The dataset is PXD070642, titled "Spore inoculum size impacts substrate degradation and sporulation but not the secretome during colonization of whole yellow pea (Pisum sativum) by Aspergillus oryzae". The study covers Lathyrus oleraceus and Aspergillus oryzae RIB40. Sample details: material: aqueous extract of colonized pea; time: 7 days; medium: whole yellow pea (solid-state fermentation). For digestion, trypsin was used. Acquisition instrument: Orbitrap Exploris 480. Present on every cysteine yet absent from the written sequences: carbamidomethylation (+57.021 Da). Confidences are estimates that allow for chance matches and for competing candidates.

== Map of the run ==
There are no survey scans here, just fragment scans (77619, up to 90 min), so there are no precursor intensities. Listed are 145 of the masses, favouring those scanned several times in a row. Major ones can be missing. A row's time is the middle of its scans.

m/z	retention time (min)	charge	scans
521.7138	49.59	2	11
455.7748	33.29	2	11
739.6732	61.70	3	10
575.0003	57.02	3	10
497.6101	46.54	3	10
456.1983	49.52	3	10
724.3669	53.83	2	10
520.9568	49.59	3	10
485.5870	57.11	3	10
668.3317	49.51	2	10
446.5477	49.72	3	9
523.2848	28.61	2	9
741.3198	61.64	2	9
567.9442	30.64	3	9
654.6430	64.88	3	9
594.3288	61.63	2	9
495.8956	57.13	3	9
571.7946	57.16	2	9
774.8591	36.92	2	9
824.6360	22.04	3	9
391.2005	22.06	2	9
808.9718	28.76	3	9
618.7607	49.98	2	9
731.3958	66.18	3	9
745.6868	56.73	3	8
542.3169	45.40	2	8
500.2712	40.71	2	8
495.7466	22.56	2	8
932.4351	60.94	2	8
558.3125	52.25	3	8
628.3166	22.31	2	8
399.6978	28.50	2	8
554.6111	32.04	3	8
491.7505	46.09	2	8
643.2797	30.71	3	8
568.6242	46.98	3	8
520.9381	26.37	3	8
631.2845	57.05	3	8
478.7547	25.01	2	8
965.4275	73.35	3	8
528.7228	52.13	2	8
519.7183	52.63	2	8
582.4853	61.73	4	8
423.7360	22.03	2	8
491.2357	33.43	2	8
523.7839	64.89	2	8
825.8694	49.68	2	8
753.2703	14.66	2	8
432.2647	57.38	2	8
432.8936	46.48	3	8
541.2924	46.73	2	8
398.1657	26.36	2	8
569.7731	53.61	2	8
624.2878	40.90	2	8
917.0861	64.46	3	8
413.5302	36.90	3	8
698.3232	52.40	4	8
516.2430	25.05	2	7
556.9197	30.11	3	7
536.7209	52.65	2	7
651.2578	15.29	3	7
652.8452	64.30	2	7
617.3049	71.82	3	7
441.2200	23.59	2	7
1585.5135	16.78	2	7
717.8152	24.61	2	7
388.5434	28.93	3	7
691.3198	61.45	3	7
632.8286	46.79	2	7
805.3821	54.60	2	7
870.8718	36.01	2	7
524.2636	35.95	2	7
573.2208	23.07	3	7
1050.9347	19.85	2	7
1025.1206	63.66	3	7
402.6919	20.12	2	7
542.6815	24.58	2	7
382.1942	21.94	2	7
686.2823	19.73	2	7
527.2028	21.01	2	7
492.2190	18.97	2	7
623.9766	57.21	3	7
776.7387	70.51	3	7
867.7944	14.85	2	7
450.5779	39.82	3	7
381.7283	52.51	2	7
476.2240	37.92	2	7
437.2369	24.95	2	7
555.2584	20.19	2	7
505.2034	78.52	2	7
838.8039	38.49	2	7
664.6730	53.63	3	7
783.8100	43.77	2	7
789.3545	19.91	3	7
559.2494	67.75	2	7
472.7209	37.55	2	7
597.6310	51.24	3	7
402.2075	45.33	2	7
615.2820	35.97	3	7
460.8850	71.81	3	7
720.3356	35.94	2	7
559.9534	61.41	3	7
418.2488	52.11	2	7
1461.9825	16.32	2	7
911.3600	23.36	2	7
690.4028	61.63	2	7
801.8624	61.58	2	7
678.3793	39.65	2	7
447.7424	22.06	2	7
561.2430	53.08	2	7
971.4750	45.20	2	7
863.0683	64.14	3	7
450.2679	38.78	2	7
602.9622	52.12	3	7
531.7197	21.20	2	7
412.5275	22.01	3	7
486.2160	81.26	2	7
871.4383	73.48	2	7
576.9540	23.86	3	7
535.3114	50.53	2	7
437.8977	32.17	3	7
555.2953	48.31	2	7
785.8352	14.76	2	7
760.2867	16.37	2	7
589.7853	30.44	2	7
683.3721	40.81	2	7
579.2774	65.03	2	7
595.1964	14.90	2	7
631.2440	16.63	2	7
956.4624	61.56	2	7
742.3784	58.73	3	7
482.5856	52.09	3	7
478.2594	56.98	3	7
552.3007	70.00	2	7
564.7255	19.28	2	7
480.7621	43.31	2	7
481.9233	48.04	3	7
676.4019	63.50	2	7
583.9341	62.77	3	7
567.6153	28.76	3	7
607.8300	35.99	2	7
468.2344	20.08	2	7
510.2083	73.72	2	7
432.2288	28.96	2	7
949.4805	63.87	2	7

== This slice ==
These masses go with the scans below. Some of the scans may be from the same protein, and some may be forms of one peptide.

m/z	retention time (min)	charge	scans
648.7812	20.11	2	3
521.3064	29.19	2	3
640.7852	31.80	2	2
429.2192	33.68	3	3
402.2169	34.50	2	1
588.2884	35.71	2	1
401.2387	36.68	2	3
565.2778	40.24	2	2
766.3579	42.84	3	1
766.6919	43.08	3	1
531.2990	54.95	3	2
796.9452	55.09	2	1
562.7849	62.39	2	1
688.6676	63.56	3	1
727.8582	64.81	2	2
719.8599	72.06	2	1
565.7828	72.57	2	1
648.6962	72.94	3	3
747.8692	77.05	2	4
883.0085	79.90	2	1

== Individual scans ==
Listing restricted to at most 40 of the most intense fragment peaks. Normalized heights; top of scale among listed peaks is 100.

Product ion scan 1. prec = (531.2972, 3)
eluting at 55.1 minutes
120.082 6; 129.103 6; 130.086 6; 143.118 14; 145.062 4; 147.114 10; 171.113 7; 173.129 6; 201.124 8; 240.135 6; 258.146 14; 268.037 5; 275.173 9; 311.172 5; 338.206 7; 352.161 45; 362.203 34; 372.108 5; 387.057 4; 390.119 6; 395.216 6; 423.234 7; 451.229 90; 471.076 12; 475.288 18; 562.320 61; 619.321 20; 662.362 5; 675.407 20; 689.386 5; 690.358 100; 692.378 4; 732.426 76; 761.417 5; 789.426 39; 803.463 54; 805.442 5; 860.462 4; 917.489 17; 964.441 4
Assigned peaks: 129.103 [y1-H2O] | 130.086 [y1-NH3] | 143.118 [internal AV-CO] | 147.114 [y1] | 171.113 [internal AV] | 173.129 [internal LS-CO] | 201.124 [internal LS] | 240.135 [internal PAA] | 258.146 [y2-NH3] | 275.173 [y2] | 338.206 [y6 2+] | 352.161 [b3] | 362.203 [y3] | 395.216 [b8 2+] | 423.234 [a4] | 451.229 [b4] | 475.288 [y4] | 562.320 [y5] | 619.321 [b6] | 662.362 [a7] | 675.407 [y6] | 690.358 [b7] | 732.426 [y7] | 789.426 [b8] | 803.463 [y8] | 860.462 [b9] | 917.489 [b10]
Peptide candidates:
* DVHVPAAVAGLSISQK, probability 0.99
Protein: DNA, SC009 (AO090009000493, Q2UU21)

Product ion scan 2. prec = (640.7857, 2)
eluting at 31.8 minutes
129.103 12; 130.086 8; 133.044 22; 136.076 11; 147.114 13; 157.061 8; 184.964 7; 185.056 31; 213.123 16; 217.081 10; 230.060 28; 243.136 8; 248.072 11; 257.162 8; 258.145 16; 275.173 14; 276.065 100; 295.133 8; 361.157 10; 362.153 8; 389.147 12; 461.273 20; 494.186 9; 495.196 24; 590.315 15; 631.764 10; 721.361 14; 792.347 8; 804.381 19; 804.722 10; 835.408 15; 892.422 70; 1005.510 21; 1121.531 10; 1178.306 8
Assigned peaks: 129.103 [y1-H2O] | 130.086 [y1-NH3] | 133.044 [a1] | 147.114 [y1] | 217.081 [internal ES] | 248.072 [a2] | 257.162 [y2-H2O] | 258.145 [y2-NH3] | 275.173 [y2] | 276.065 [b2] | 361.157 [a3] | 389.147 [b3] | 461.273 [y4] | 590.315 [y5] | 721.361 [y6] | 835.408 [y7] | 892.422 [y8] | 1005.510 [y9]
Peptide candidates:
* CDIGNMESVQK, probability 0.99
Protein: DNA, SC012 (AO090012000287, Q2UD76)

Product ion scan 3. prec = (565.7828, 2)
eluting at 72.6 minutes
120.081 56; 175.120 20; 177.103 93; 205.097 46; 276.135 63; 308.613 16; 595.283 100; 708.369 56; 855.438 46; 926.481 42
Assigned peaks: 120.081 [immonium F] | 175.120 [y1] | 177.103 [a2] | 205.097 [b2] | 276.135 [b3] | 595.283 [y5] | 708.369 [y6] | 855.438 [y7] | 926.481 [y8]
Peptide candidates:
* GFAFISFADR, probability 0.99
Protein: Eukaryotic translation initiation factor 3 subunit G (tif35, Q2U002)

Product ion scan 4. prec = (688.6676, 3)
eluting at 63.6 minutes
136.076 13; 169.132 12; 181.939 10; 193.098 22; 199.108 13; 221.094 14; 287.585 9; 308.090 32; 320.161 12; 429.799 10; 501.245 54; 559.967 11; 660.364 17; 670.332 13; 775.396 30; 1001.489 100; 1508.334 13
Assigned peaks: 136.076 [immonium Y] | 193.098 [a2] | 221.094 [b2] | 320.161 [b3] | 501.245 [y9 2+] | 660.364 [y6] | 775.396 [y7] | 1001.489 [y9]
Peptide candidates:
* GYVESFPSPVPEDTEAALR, probability 0.90
Protein: DNA, SC009 (AO090009000493, Q2UU21)

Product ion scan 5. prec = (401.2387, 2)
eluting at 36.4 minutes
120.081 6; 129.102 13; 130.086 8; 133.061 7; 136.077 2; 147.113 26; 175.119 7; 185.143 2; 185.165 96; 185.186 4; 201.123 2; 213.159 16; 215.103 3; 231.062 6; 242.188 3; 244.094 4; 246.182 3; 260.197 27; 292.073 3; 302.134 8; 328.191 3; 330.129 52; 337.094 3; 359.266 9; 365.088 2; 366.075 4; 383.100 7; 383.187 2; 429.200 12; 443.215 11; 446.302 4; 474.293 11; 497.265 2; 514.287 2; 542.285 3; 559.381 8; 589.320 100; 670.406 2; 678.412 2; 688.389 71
Assigned peaks: 129.102 [y1-H2O] | 130.086 [y1-NH3] | 147.113 [y1] | 185.165 [a2] | 213.159 [b2] | 215.103 [internal VD] | 231.062 [internal DD] | 242.188 [y2-H2O] | 260.197 [y2] | 328.191 [b3] | 330.129 [internal VDD] | 359.266 [y3] | 429.200 [internal VDDV] | 443.215 [b4] | 474.293 [y4] | 514.287 [a5] | 542.285 [b5] | 589.320 [y5] | 688.389 [y6]
Peptide candidates:
* LVDDVIK, probability 0.99
Protein: DNA, SC012 (AO090012000287, Q2UD76)

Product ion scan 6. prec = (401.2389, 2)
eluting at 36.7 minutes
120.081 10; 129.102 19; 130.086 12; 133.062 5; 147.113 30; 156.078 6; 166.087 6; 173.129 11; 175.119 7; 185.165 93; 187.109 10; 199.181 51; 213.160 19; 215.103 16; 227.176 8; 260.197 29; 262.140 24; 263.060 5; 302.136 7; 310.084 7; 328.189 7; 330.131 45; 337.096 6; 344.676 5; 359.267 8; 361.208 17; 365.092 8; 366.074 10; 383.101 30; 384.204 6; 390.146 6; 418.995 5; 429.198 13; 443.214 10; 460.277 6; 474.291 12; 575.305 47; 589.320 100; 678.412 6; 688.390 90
The same precursor as scan 5 and at about the same time. Recurring here: scan 5's b3, b4, y1, y2, y3, y4, y5 and y6.
Assigned peaks: 129.102 [y1-H2O] | 130.086 [y1-NH3] | 147.113 [y1] | 185.165 [a2] | 187.109 [internal VD-CO] | 213.160 [b2] | 215.103 [internal VD] | 260.197 [y2] | 328.189 [b3] | 330.131 [internal VDD] | 359.267 [y3] | 429.198 [internal VDDV] | 443.214 [b4] | 474.291 [y4] | 589.320 [y5] | 688.390 [y6]
Peptide candidates:
* LVDDVIK, probability 0.99
Protein: DNA, SC012 (AO090012000287, Q2UD76)

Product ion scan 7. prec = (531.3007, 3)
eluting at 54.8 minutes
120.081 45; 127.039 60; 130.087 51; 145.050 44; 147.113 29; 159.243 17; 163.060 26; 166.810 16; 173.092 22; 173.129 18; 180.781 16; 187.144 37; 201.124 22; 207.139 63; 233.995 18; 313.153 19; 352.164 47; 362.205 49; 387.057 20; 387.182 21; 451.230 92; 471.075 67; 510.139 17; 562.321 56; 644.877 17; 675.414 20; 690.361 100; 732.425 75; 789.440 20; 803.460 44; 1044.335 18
The same precursor as scan 1 and at about the same time. Shared peaks include scan 1's b7, b8, y1, y3, y5, y6, y7 and y8.
Assigned peaks: 130.087 [y1-NH3] | 147.113 [y1] | 173.092 [y3-NH3 2+] | 173.129 [internal LS-CO] | 201.124 [internal LS] | 352.164 [b3] | 362.205 [y3] | 451.230 [b4] | 562.321 [y5] | 675.414 [y6] | 690.361 [b7] | 732.425 [y7] | 789.440 [b8] | 803.460 [y8]
Peptide candidates:
* DVHVPAAVAGLSISQK, probability 0.99
Protein: DNA, SC009 (AO090009000493, Q2UU21)

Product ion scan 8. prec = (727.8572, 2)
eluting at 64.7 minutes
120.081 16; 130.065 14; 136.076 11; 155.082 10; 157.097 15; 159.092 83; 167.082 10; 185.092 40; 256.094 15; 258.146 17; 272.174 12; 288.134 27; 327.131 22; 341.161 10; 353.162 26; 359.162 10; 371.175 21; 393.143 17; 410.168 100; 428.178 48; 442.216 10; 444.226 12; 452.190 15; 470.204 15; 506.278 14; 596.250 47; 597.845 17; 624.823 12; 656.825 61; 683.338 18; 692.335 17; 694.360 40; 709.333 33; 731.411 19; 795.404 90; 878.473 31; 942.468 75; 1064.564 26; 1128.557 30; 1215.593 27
Assigned peaks: 120.081 [immonium F] | 157.097 [internal PS-CO] | 159.092 [immonium W] | 167.082 [internal PS-H2O] | 185.092 [internal PS] | 353.162 [internal PSW-H2O] | 371.175 [internal PSW] | 506.278 [y4] | 624.823 [y11-CH4SO 2+] | 656.825 [y11 2+] | 683.338 [y12-H2O 2+] | 692.335 [y12 2+] | 694.360 [y6] | 731.411 [y7-CH4SO] | 795.404 [y7] | 878.473 [y8-CH4SO] | 942.468 [y8] | 1064.564 [y9-CH4SO] | 1128.557 [y9] | 1215.593 [y10]
Peptide candidates:
* AAPSWFTSTLM[+15.9949]AR, probability 0.99
Protein: DNA, SC009 (AO090009000493, Q2UU21)

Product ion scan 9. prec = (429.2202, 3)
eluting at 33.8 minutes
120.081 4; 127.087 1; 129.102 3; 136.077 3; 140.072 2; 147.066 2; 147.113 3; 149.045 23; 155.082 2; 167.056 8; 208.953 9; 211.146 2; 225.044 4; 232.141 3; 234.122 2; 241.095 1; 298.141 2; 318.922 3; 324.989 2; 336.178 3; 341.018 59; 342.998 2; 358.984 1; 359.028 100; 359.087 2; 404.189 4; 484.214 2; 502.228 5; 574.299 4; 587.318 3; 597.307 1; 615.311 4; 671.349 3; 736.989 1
Assigned peaks: 232.141 [y2] | 336.178 [y7 2+] | 404.189 [y4] | 484.214 [b4-H2O] | 502.228 [b4] | 574.299 [y6] | 587.318 [a5] | 597.307 [b5-H2O] | 615.311 [b5] | 671.349 [y7]
Peptide candidates:
* REESLPGIGDGR, probability 0.90
Protein: DNA, SC009 (AO090009000493, Q2UU21)

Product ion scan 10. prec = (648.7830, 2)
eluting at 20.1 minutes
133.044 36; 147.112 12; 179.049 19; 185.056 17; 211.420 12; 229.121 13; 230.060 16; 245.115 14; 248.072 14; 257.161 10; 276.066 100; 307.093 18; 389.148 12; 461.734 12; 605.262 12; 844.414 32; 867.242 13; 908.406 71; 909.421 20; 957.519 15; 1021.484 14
Compared with scan 2, this peptide measures about 15.99 Da heavier. The peaks in common include that scan's b2, b3 and y1. Shifted by that mass: that scan's y8 to 908.406, y9 to 1021.484.
Assigned peaks: 133.044 [a1] | 147.112 [y1] | 248.072 [a2] | 257.161 [y2-H2O] | 276.066 [b2] | 389.148 [b3] | 844.414 [y8-CH4SO] | 908.406 [y8] | 1021.484 [y9]
Peptide candidates:
* CDIGNM[+15.9949]ESVQK, probability 0.55
Protein: DNA, SC012 (AO090012000287, Q2UD76), if the peptide is right

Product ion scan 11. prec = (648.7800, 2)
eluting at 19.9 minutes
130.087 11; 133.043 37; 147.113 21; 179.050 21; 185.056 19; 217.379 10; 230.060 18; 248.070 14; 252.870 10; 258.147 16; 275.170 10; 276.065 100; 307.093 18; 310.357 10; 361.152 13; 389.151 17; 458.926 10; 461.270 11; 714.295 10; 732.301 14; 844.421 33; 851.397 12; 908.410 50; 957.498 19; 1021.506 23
Compared with scan 2, this peptide measures about 15.99 Da heavier. Recurring here: that scan's b2, b3, y1, y2 and y4. Moved by the same mass: that scan's y7 to 851.397, y8 to 908.410, y9 to 1021.506.
Assigned peaks: 130.087 [y1-NH3] | 133.043 [a1] | 147.113 [y1] | 248.070 [a2] | 258.147 [y2-NH3] | 275.170 [y2] | 276.065 [b2] | 361.152 [a3] | 389.151 [b3] | 461.270 [y4] | 844.421 [y8-CH4SO] | 851.397 [y7] | 908.410 [y8] | 957.498 [y9-CH4SO] | 1021.506 [y9]
Peptide candidates:
* CDIGNM[+15.9949]ESVQK, probability 0.99
Protein: DNA, SC012 (AO090012000287, Q2UD76)

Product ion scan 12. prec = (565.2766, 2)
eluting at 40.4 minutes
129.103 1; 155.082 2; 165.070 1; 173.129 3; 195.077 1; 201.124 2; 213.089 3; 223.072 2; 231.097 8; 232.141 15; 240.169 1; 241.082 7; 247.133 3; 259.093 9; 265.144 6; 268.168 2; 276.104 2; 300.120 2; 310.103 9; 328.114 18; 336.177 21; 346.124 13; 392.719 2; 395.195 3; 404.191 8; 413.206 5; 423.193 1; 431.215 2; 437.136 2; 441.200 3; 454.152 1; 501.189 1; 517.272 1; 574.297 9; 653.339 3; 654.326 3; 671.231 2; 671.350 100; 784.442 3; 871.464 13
Relative to scan 9, this peptide measures about 156.10 Da lighter. Recurring here: scan 9's y2, y4, y6, y7 and y7 2+. Shifted by that mass: scan 9's b4 to 346.124 (b3 here).
Assigned peaks: 155.082 [internal PG] | 173.129 [internal SL-CO] | 201.124 [internal SL] | 231.097 [a2] | 232.141 [y2] | 241.082 [b2-H2O] | 259.093 [b2] | 268.168 [internal LPG] | 328.114 [b3-H2O] | 336.177 [y7 2+] | 346.124 [b3] | 392.719 [y8 2+] | 404.191 [y4] | 441.200 [b4-H2O] | 517.272 [y5] | 574.297 [y6] | 653.339 [y7-H2O] | 654.326 [y7-NH3] | 671.350 [y7] | 784.442 [y8] | 871.464 [y9]
Peptide candidates:
* EESLPGIGDGR, probability 0.99
Protein: DNA, SC009 (AO090009000493, Q2UU21)

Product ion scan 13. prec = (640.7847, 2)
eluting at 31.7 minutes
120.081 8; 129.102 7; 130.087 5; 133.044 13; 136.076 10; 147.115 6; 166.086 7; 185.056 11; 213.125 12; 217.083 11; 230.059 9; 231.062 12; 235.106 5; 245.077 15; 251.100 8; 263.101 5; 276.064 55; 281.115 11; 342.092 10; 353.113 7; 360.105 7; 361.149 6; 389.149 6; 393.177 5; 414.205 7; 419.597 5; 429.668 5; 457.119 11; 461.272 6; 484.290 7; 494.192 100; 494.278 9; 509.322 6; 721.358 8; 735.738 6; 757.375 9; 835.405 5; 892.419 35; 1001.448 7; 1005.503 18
The same precursor as scan 2 and at about the same time. Recurring here: that scan's b2, b3, y1, y4, y6, y7, y8 and y9.
Assigned peaks: 129.102 [y1-H2O] | 130.087 [y1-NH3] | 133.044 [a1] | 147.115 [y1] | 276.064 [b2] | 361.149 [a3] | 389.149 [b3] | 461.272 [y4] | 721.358 [y6] | 835.405 [y7] | 892.419 [y8] | 1005.503 [y9]
Peptide candidates:
* CDIGNMESVQK, probability 0.99
Protein: DNA, SC012 (AO090012000287, Q2UD76)

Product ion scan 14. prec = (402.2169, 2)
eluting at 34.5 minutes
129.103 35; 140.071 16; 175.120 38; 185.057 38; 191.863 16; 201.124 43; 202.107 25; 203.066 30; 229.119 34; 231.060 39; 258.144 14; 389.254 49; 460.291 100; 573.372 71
Assigned peaks: 175.120 [y1] | 201.124 [internal DL-CO] | 203.066 [a2] | 229.119 [internal DL] | 231.060 [b2] | 389.254 [y3] | 460.291 [y4] | 573.372 [y5]
Peptide candidates:
* DDLATLR, probability 0.85
Protein: Eukaryotic translation initiation factor 3 subunit G (tif35, Q2U002)

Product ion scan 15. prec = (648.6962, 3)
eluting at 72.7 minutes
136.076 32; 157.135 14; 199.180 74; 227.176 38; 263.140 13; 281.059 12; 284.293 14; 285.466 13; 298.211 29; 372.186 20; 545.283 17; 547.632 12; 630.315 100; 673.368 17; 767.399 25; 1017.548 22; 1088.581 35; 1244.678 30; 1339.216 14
Assigned peaks: 199.180 [a2] | 227.176 [b2] | 298.211 [b3] | 673.368 [y13 2+] | 767.399 [y15 2+] | 1017.548 [y9] | 1088.581 [y10] | 1244.678 [y12]
Peptide candidates:
* LLALSTTGVASTIFSHTPK, probability 0.90
Protein: DNA, SC009 (AO090009000493, Q2UU21)

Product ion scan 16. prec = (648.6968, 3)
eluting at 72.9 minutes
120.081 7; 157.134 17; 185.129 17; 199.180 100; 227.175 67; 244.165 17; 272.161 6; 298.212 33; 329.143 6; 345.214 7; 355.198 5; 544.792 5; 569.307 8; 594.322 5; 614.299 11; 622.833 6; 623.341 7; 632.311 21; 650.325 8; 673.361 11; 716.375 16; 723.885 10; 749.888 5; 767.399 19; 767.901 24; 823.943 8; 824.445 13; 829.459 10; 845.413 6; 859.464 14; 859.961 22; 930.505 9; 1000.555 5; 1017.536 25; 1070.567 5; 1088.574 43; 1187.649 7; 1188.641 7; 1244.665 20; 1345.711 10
The same precursor as scan 15 and at about the same time. Shared peaks include scan 15's b2, b3, y9, y10, y12, y13 2+ and y15 2+.
Assigned peaks: 120.081 [immonium F] | 157.134 [internal LA-CO] | 185.129 [internal LA] | 199.180 [a2] | 227.175 [b2] | 244.165 [y2] | 272.161 [internal ALS] | 298.212 [b3] | 345.214 [y3] | 544.792 [y10 2+] | 569.307 [y5] | 594.322 [y11 2+] | 622.833 [y12 2+] | 673.361 [y13 2+] | 716.375 [y6] | 723.885 [y14 2+] | 767.399 [y15 2+] | 767.901 [y15 2+ iso1] | 823.943 [y16 2+] | 824.445 [y16 2+ iso1] | 829.459 [y7] | 859.464 [y17 2+] | 859.961 [y17 2+ iso1] | 930.505 [y8] | 1017.536 [y9] | 1070.567 [y10-H2O] | 1088.574 [y10] | 1187.649 [y11] | 1188.641 [y11 iso1] | 1244.665 [y12] | 1345.711 [y13]
Peptide candidates:
* LLALSTTGVASTIFSHTPK, probability 0.99
Protein: DNA, SC009 (AO090009000493, Q2UU21)

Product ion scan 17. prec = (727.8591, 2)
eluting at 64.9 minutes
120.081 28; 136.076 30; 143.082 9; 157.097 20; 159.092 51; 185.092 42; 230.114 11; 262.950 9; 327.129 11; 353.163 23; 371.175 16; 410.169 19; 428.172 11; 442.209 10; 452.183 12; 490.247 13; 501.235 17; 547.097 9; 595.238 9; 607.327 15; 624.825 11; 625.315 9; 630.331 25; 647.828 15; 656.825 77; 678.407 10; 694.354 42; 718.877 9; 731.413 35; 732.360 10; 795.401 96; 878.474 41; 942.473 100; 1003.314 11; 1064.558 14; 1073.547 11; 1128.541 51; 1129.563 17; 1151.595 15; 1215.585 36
The same precursor as scan 8 and at about the same time. Recurring here: that scan's y6, y7, y8, y9, y10 and y11 2+.
Assigned peaks: 120.081 [immonium F] | 143.082 [b2] | 157.097 [internal PS-CO] | 159.092 [immonium W] | 185.092 [internal PS] | 353.163 [internal PSW-H2O] | 371.175 [internal PSW] | 442.209 [internal APSW] | 607.327 [y5] | 624.825 [y11-CH4SO 2+] | 647.828 [y11-H2O 2+] | 656.825 [y11 2+] | 694.354 [y6] | 795.401 [y7] | 878.474 [y8-CH4SO] | 942.473 [y8] | 1064.558 [y9-CH4SO] | 1128.541 [y9] | 1215.585 [y10]
Peptide candidates:
* AAPSWFTSTLM[+15.9949]AR, probability 0.99
Protein: DNA, SC009 (AO090009000493, Q2UU21)

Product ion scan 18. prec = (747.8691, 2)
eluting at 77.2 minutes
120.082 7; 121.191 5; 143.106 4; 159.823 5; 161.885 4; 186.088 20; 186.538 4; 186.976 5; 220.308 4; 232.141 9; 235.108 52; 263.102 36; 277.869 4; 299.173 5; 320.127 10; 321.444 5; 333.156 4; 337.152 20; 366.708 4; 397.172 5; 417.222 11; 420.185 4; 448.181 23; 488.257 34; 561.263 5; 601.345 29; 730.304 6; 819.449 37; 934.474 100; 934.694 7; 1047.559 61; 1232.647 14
Assigned peaks: 120.082 [immonium F] | 186.088 [internal GQ] | 232.141 [y2] | 235.108 [a2] | 263.102 [b2] | 299.173 [internal GQI] | 320.127 [b3] | 333.156 [internal FGQ] | 417.222 [y4] | 420.185 [a4] | 448.181 [b4] | 488.257 [y5] | 561.263 [b5] | 601.345 [y6] | 730.304 [b7-NH3] | 819.449 [y8] | 934.474 [y9] | 1047.559 [y10] | 1232.647 [y12]
Peptide candidates:
* DFGQIDAFIANAGR, probability 0.99
Protein: DNA, SC012 (AO090012000287, Q2UD76)

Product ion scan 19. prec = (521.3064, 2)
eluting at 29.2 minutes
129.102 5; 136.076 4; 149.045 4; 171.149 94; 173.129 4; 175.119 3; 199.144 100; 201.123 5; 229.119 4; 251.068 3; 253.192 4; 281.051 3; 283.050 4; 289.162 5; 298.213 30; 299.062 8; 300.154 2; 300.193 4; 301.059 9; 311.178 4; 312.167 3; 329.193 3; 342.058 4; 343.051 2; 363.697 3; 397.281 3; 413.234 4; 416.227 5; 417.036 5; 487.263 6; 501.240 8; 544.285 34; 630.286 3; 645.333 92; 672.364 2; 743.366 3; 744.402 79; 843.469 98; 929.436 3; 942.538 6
Assigned peaks: 171.149 [a2] | 173.129 [internal VT-CO] | 175.119 [y1] | 199.144 [b2] | 201.123 [internal VT] | 298.213 [b3] | 300.193 [internal VVT] | 312.167 [y3-NH3] | 329.193 [y3] | 363.697 [y8-H2O 2+] | 397.281 [b4] | 413.234 [y9-H2O 2+] | 416.227 [y4] | 487.263 [y5] | 544.285 [y6] | 645.333 [y7] | 744.402 [y8] | 843.469 [y9] | 942.538 [y10]
Peptide candidates:
* VVVVTGASGPR, probability 0.99
Protein: DNA, SC012 (AO090012000287, Q2UD76)
Probable second peptide in the scan: LDALEPDNR, 2+, precursor 521.77. Ions: 229.119 [b2] | 289.162 [y2] | 300.154 [b3] | 501.240 [y4] | 630.286 [y5] | 743.366 [y6] | 929.436 [y8]

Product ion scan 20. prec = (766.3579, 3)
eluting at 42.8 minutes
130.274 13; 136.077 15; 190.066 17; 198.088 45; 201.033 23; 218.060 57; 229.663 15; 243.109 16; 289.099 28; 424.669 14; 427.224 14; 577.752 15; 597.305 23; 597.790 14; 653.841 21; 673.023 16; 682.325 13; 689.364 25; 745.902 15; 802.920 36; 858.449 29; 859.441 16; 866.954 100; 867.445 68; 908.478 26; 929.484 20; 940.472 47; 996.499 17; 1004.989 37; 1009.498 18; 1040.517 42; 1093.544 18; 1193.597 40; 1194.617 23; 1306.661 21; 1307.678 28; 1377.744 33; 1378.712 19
Assigned peaks: 136.077 [immonium Y] | 190.066 [a2] | 218.060 [b2] | 243.109 [internal GAN] | 289.099 [b3] | 597.305 [y11 2+] | 653.841 [y12 2+] | 689.364 [y13 2+] | 745.902 [y14 2+] | 802.920 [y15 2+] | 858.449 [y8] | 866.954 [y17 2+] | 908.478 [y18-CH4SO 2+] | 929.484 [y9] | 940.472 [y18 2+] | 1004.989 [y19 2+] | 1040.517 [y20 2+] | 1193.597 [y11] | 1306.661 [y12]
Peptide candidates:
* GCAEM[+15.9949]GANIALTYASRPQGGEK, probability 0.99
Protein: DNA, SC012 (AO090012000287, Q2UD76)

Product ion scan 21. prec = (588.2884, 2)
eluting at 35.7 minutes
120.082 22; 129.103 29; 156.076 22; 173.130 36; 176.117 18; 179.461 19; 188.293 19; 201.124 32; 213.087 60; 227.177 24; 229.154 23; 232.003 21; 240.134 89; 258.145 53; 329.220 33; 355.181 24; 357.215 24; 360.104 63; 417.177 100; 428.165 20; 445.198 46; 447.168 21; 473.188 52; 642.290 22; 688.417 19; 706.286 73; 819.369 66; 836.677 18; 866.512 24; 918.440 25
Assigned peaks: 156.076 [y1] | 240.134 [b3-H2O] | 258.145 [b3] | 329.220 [a4] | 357.215 [b4] | 447.168 [y4] | 642.290 [y7-CH4SO] | 706.286 [y7] | 819.369 [y8] | 918.440 [y9]
Peptide candidates:
* GSLVITASM[+15.9949]SGH, probability 0.90
Protein: DNA, SC012 (AO090012000287, Q2UD76)

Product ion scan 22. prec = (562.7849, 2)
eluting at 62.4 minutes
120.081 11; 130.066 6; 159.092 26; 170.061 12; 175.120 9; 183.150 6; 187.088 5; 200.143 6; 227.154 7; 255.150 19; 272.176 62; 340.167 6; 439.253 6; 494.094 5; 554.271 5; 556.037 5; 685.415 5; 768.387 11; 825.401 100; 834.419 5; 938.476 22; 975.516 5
Assigned peaks: 120.081 [immonium F] | 159.092 [immonium W] | 175.120 [y1] | 272.176 [a2] | 554.271 [prec-NH3 2+] | 768.387 [y7] | 825.401 [y8] | 938.476 [y9]
Peptide candidates:
* WIGGFGGFQR, probability 0.90
Protein: DNA, SC009 (AO090009000493, Q2UU21)

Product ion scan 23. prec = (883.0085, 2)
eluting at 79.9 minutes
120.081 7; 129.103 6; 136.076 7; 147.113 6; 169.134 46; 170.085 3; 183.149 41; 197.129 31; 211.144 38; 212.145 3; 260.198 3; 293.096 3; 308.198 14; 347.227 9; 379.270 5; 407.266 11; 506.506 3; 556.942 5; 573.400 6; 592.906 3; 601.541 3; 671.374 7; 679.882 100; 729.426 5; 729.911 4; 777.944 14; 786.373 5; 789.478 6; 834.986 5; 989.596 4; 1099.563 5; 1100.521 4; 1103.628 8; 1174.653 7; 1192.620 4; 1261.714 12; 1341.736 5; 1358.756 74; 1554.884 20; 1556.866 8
Assigned peaks: 129.103 [y1-H2O] | 147.113 [y1] | 169.134 [internal PV-CO] | 183.149 [a2] | 197.129 [internal PV] | 211.144 [b2] | 212.145 [b2 iso1] | 260.198 [y2] | 308.198 [b3] | 347.227 [y3] | 379.270 [a4] | 407.266 [b4] | 573.400 [y5] | 671.374 [y13-NH3 2+] | 679.882 [y13 2+] | 729.426 [y14 2+] | 777.944 [y15 2+] | 789.478 [y7] | 989.596 [y9] | 1103.628 [y10] | 1174.653 [y11] | 1192.620 [b12] | 1261.714 [y12] | 1341.736 [y13-NH3] | 1358.756 [y13] | 1554.884 [y15]
Peptide candidates:
* PIPVPSANSLTDLLSLK, probability 0.99
Protein: DNA, SC012 (AO090012000287, Q2UD76)

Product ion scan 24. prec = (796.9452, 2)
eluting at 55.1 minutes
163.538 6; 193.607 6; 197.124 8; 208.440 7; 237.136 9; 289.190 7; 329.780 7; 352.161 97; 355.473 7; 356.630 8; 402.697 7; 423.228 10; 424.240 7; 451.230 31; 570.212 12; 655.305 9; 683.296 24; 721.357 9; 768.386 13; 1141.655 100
Assigned peaks: 237.136 [internal VH] | 352.161 [b3] | 451.230 [b4] | 1141.655 [y12]
Peptide candidates:
* DVHVPAAVAGLSISQK picked at isotope +1, probability 0.60
Protein: DNA, SC009 (AO090009000493, Q2UU21), if the peptide is right

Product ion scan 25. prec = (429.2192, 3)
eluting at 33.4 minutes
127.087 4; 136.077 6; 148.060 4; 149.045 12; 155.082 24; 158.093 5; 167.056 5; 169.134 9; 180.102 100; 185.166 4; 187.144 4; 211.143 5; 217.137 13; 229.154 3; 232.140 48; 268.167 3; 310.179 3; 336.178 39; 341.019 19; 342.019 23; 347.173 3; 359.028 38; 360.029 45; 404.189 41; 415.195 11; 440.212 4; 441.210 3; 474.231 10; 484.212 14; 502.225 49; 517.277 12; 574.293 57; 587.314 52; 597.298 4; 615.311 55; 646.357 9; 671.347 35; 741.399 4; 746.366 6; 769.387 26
The same precursor as scan 9 and at about the same time. The peaks in common include that scan's b4, b5, y2, y4, y6, y7 and y7 2+.
Assigned peaks: 127.087 [internal PG-CO] | 155.082 [internal PG] | 158.093 [y1-NH3] | 211.143 [internal LP] | 232.140 [y2] | 268.167 [internal LPG] | 336.178 [y7 2+] | 347.173 [y3] | 404.189 [y4] | 415.195 [b3] | 440.212 [internal PGIGD] | 474.231 [a4] | 484.212 [b4-H2O] | 502.225 [b4] | 517.277 [y5] | 574.293 [y6] | 587.314 [a5] | 597.298 [b5-H2O] | 615.311 [b5] | 671.347 [y7] | 769.387 [b7]
Peptide candidates:
* REESLPGIGDGR, probability 0.99
Protein: DNA, SC009 (AO090009000493, Q2UU21)

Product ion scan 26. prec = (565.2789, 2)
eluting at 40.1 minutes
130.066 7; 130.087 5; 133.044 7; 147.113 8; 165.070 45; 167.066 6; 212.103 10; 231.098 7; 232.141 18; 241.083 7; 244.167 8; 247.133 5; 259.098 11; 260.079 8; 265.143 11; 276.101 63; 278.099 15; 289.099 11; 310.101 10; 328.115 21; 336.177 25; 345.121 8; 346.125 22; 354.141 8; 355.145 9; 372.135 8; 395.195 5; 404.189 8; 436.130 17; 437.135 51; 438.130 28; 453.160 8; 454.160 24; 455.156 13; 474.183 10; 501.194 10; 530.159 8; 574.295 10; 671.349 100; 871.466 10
The same precursor as scan 12 and at about the same time. Recurring here: that scan's b3, y2, y4, y6, y7, y7 2+ and y9.
Assigned peaks: 231.098 [a2] | 232.141 [y2] | 241.083 [b2-H2O] | 328.115 [b3-H2O] | 336.177 [y7 2+] | 346.125 [b3] | 404.189 [y4] | 574.295 [y6] | 671.349 [y7] | 871.466 [y9]
Peptide candidates:
* EESLPGIGDGR, probability 0.99
Protein: DNA, SC009 (AO090009000493, Q2UU21)

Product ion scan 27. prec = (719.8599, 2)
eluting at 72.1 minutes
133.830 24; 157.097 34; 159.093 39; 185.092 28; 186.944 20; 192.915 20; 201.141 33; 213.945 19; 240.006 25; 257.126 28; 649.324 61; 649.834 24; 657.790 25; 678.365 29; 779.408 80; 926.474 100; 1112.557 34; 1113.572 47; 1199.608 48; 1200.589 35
Compared with scan 8, this peptide measures about 15.99 Da lighter. Moved by the same mass: that scan's y6 to 678.365, y7 to 779.408, y8 to 926.474, y9 to 1112.557, y10 to 1199.608.
Assigned peaks: 157.097 [internal PS-CO] | 159.093 [immonium W] | 185.092 [internal PS] | 678.365 [y6] | 779.408 [y7] | 926.474 [y8] | 1112.557 [y9] | 1199.608 [y10]
Peptide candidates:
* AAPSWFTSTLMAR, probability 0.90
Protein: DNA, SC009 (AO090009000493, Q2UU21)

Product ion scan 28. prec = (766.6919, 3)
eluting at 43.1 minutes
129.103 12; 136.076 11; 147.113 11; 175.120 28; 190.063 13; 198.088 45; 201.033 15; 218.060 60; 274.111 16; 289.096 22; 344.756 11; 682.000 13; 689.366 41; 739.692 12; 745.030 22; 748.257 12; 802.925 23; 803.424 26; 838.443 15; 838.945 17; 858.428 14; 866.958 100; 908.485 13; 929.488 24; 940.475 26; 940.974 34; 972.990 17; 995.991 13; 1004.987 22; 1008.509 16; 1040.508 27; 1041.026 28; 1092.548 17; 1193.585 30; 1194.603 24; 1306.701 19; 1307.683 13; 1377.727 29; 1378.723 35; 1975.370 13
Assigned peaks: 129.103 [y1-H2O] | 136.076 [immonium Y] | 147.113 [y1] | 190.063 [a2] | 218.060 [b2] | 289.096 [b3] | 689.366 [y13 2+] | 745.030 [prec-CH4SO 3+] | 802.925 [y15 2+] | 803.424 [y15 2+ iso1] | 838.443 [y16 2+] | 838.945 [y16 2+ iso1] | 858.428 [y8] | 866.958 [y17 2+] | 929.488 [y9] | 940.475 [y18 2+] | 940.974 [y18 2+ iso1] | 972.990 [y19-CH4SO 2+] | 995.991 [y19-H2O 2+] | 1004.987 [y19 2+] | 1008.509 [y20-CH4SO 2+] | 1040.508 [y20 2+] | 1092.548 [y10] | 1193.585 [y11] | 1377.727 [y13] | 1378.723 [y13 iso1]
Peptide candidates:
* GCAEM[+15.9949]GANIALTYASRPQGGEK picked at isotope +1, probability 0.99
Protein: DNA, SC012 (AO090012000287, Q2UD76)

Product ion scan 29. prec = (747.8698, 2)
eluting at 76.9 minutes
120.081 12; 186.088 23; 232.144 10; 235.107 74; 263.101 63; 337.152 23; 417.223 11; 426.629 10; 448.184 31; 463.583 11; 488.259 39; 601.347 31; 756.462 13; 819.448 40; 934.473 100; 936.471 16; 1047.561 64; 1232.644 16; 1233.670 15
The same precursor as scan 18 and at about the same time. Recurring here: scan 18's y2, y4, y5, y6, y8, y9, y10 and y12.
Assigned peaks: 120.081 [immonium F] | 186.088 [internal GQ] | 232.144 [y2] | 235.107 [a2] | 263.101 [b2] | 417.223 [y4] | 448.184 [b4] | 488.259 [y5] | 601.347 [y6] | 819.448 [y8] | 934.473 [y9] | 1047.561 [y10] | 1232.644 [y12]
Peptide candidates:
* DFGQIDAFIANAGR, probability 0.99
Protein: DNA, SC012 (AO090012000287, Q2UD76)

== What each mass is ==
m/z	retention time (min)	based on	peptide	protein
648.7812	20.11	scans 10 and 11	CDIGNM[+15.9949]ESVQK	DNA, SC012 (Q2UD76)
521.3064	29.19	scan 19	VVVVTGASGPR	DNA, SC012 (Q2UD76)
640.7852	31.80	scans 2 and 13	CDIGNMESVQK	DNA, SC012 (Q2UD76)
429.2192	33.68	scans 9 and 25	REESLPGIGDGR	DNA, SC009 (Q2UU21)
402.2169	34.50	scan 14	DDLATLR	tif35
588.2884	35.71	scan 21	GSLVITASM[+15.9949]SGH	DNA, SC012 (Q2UD76)
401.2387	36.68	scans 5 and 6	LVDDVIK	DNA, SC012 (Q2UD76)
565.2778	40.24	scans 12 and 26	EESLPGIGDGR	DNA, SC009 (Q2UU21)
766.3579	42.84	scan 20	GCAEM[+15.9949]GANIALTYASRPQGGEK	DNA, SC012 (Q2UD76)
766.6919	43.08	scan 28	GCAEM[+15.9949]GANIALTYASRPQGGEK picked at isotope +1	DNA, SC012 (Q2UD76)
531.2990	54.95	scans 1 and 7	DVHVPAAVAGLSISQK	DNA, SC009 (Q2UU21)
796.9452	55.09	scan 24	DVHVPAAVAGLSISQK picked at isotope +1 (uncertain)	DNA, SC009 (Q2UU21), if the peptide is right
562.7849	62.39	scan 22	WIGGFGGFQR	DNA, SC009 (Q2UU21)
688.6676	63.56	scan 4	GYVESFPSPVPEDTEAALR	DNA, SC009 (Q2UU21)
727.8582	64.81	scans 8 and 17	AAPSWFTSTLM[+15.9949]AR	DNA, SC009 (Q2UU21)
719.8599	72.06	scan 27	AAPSWFTSTLMAR	DNA, SC009 (Q2UU21)
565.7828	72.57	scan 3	GFAFISFADR	tif35
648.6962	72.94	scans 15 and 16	LLALSTTGVASTIFSHTPK	DNA, SC009 (Q2UU21)
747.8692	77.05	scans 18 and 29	DFGQIDAFIANAGR	DNA, SC012 (Q2UD76)
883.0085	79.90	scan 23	PIPVPSANSLTDLLSLK	DNA, SC012 (Q2UD76)

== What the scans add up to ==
- Scans 1, 4, 7, 8, 9, 12, 15, 16, 17, 22, 25, 26 and 27: 7 peptides of DNA, SC009 (AO090009000493, Q2UU21). These scans cover residues 64-76, 78-112, 188-206, 242-251 and 265-276 of its 289 residues. Scan 24 may belong here too.
- Scans 2, 5, 6, 11, 13, 18, 19, 20, 21, 23, 28 and 29: 7 peptides of DNA, SC012 (AO090012000287, Q2UD76). These scans cover residues 2-18, 21-31, 40-61, 79-110 and 152-163 of its 266 residues. Scan 10 may belong here too.
- Scans 3 and 14: 2 peptides of Eukaryotic translation initiation factor 3 subunit G (tif35, Q2U002). These scans cover residues 204-210 and 249-258 of its 287 residues.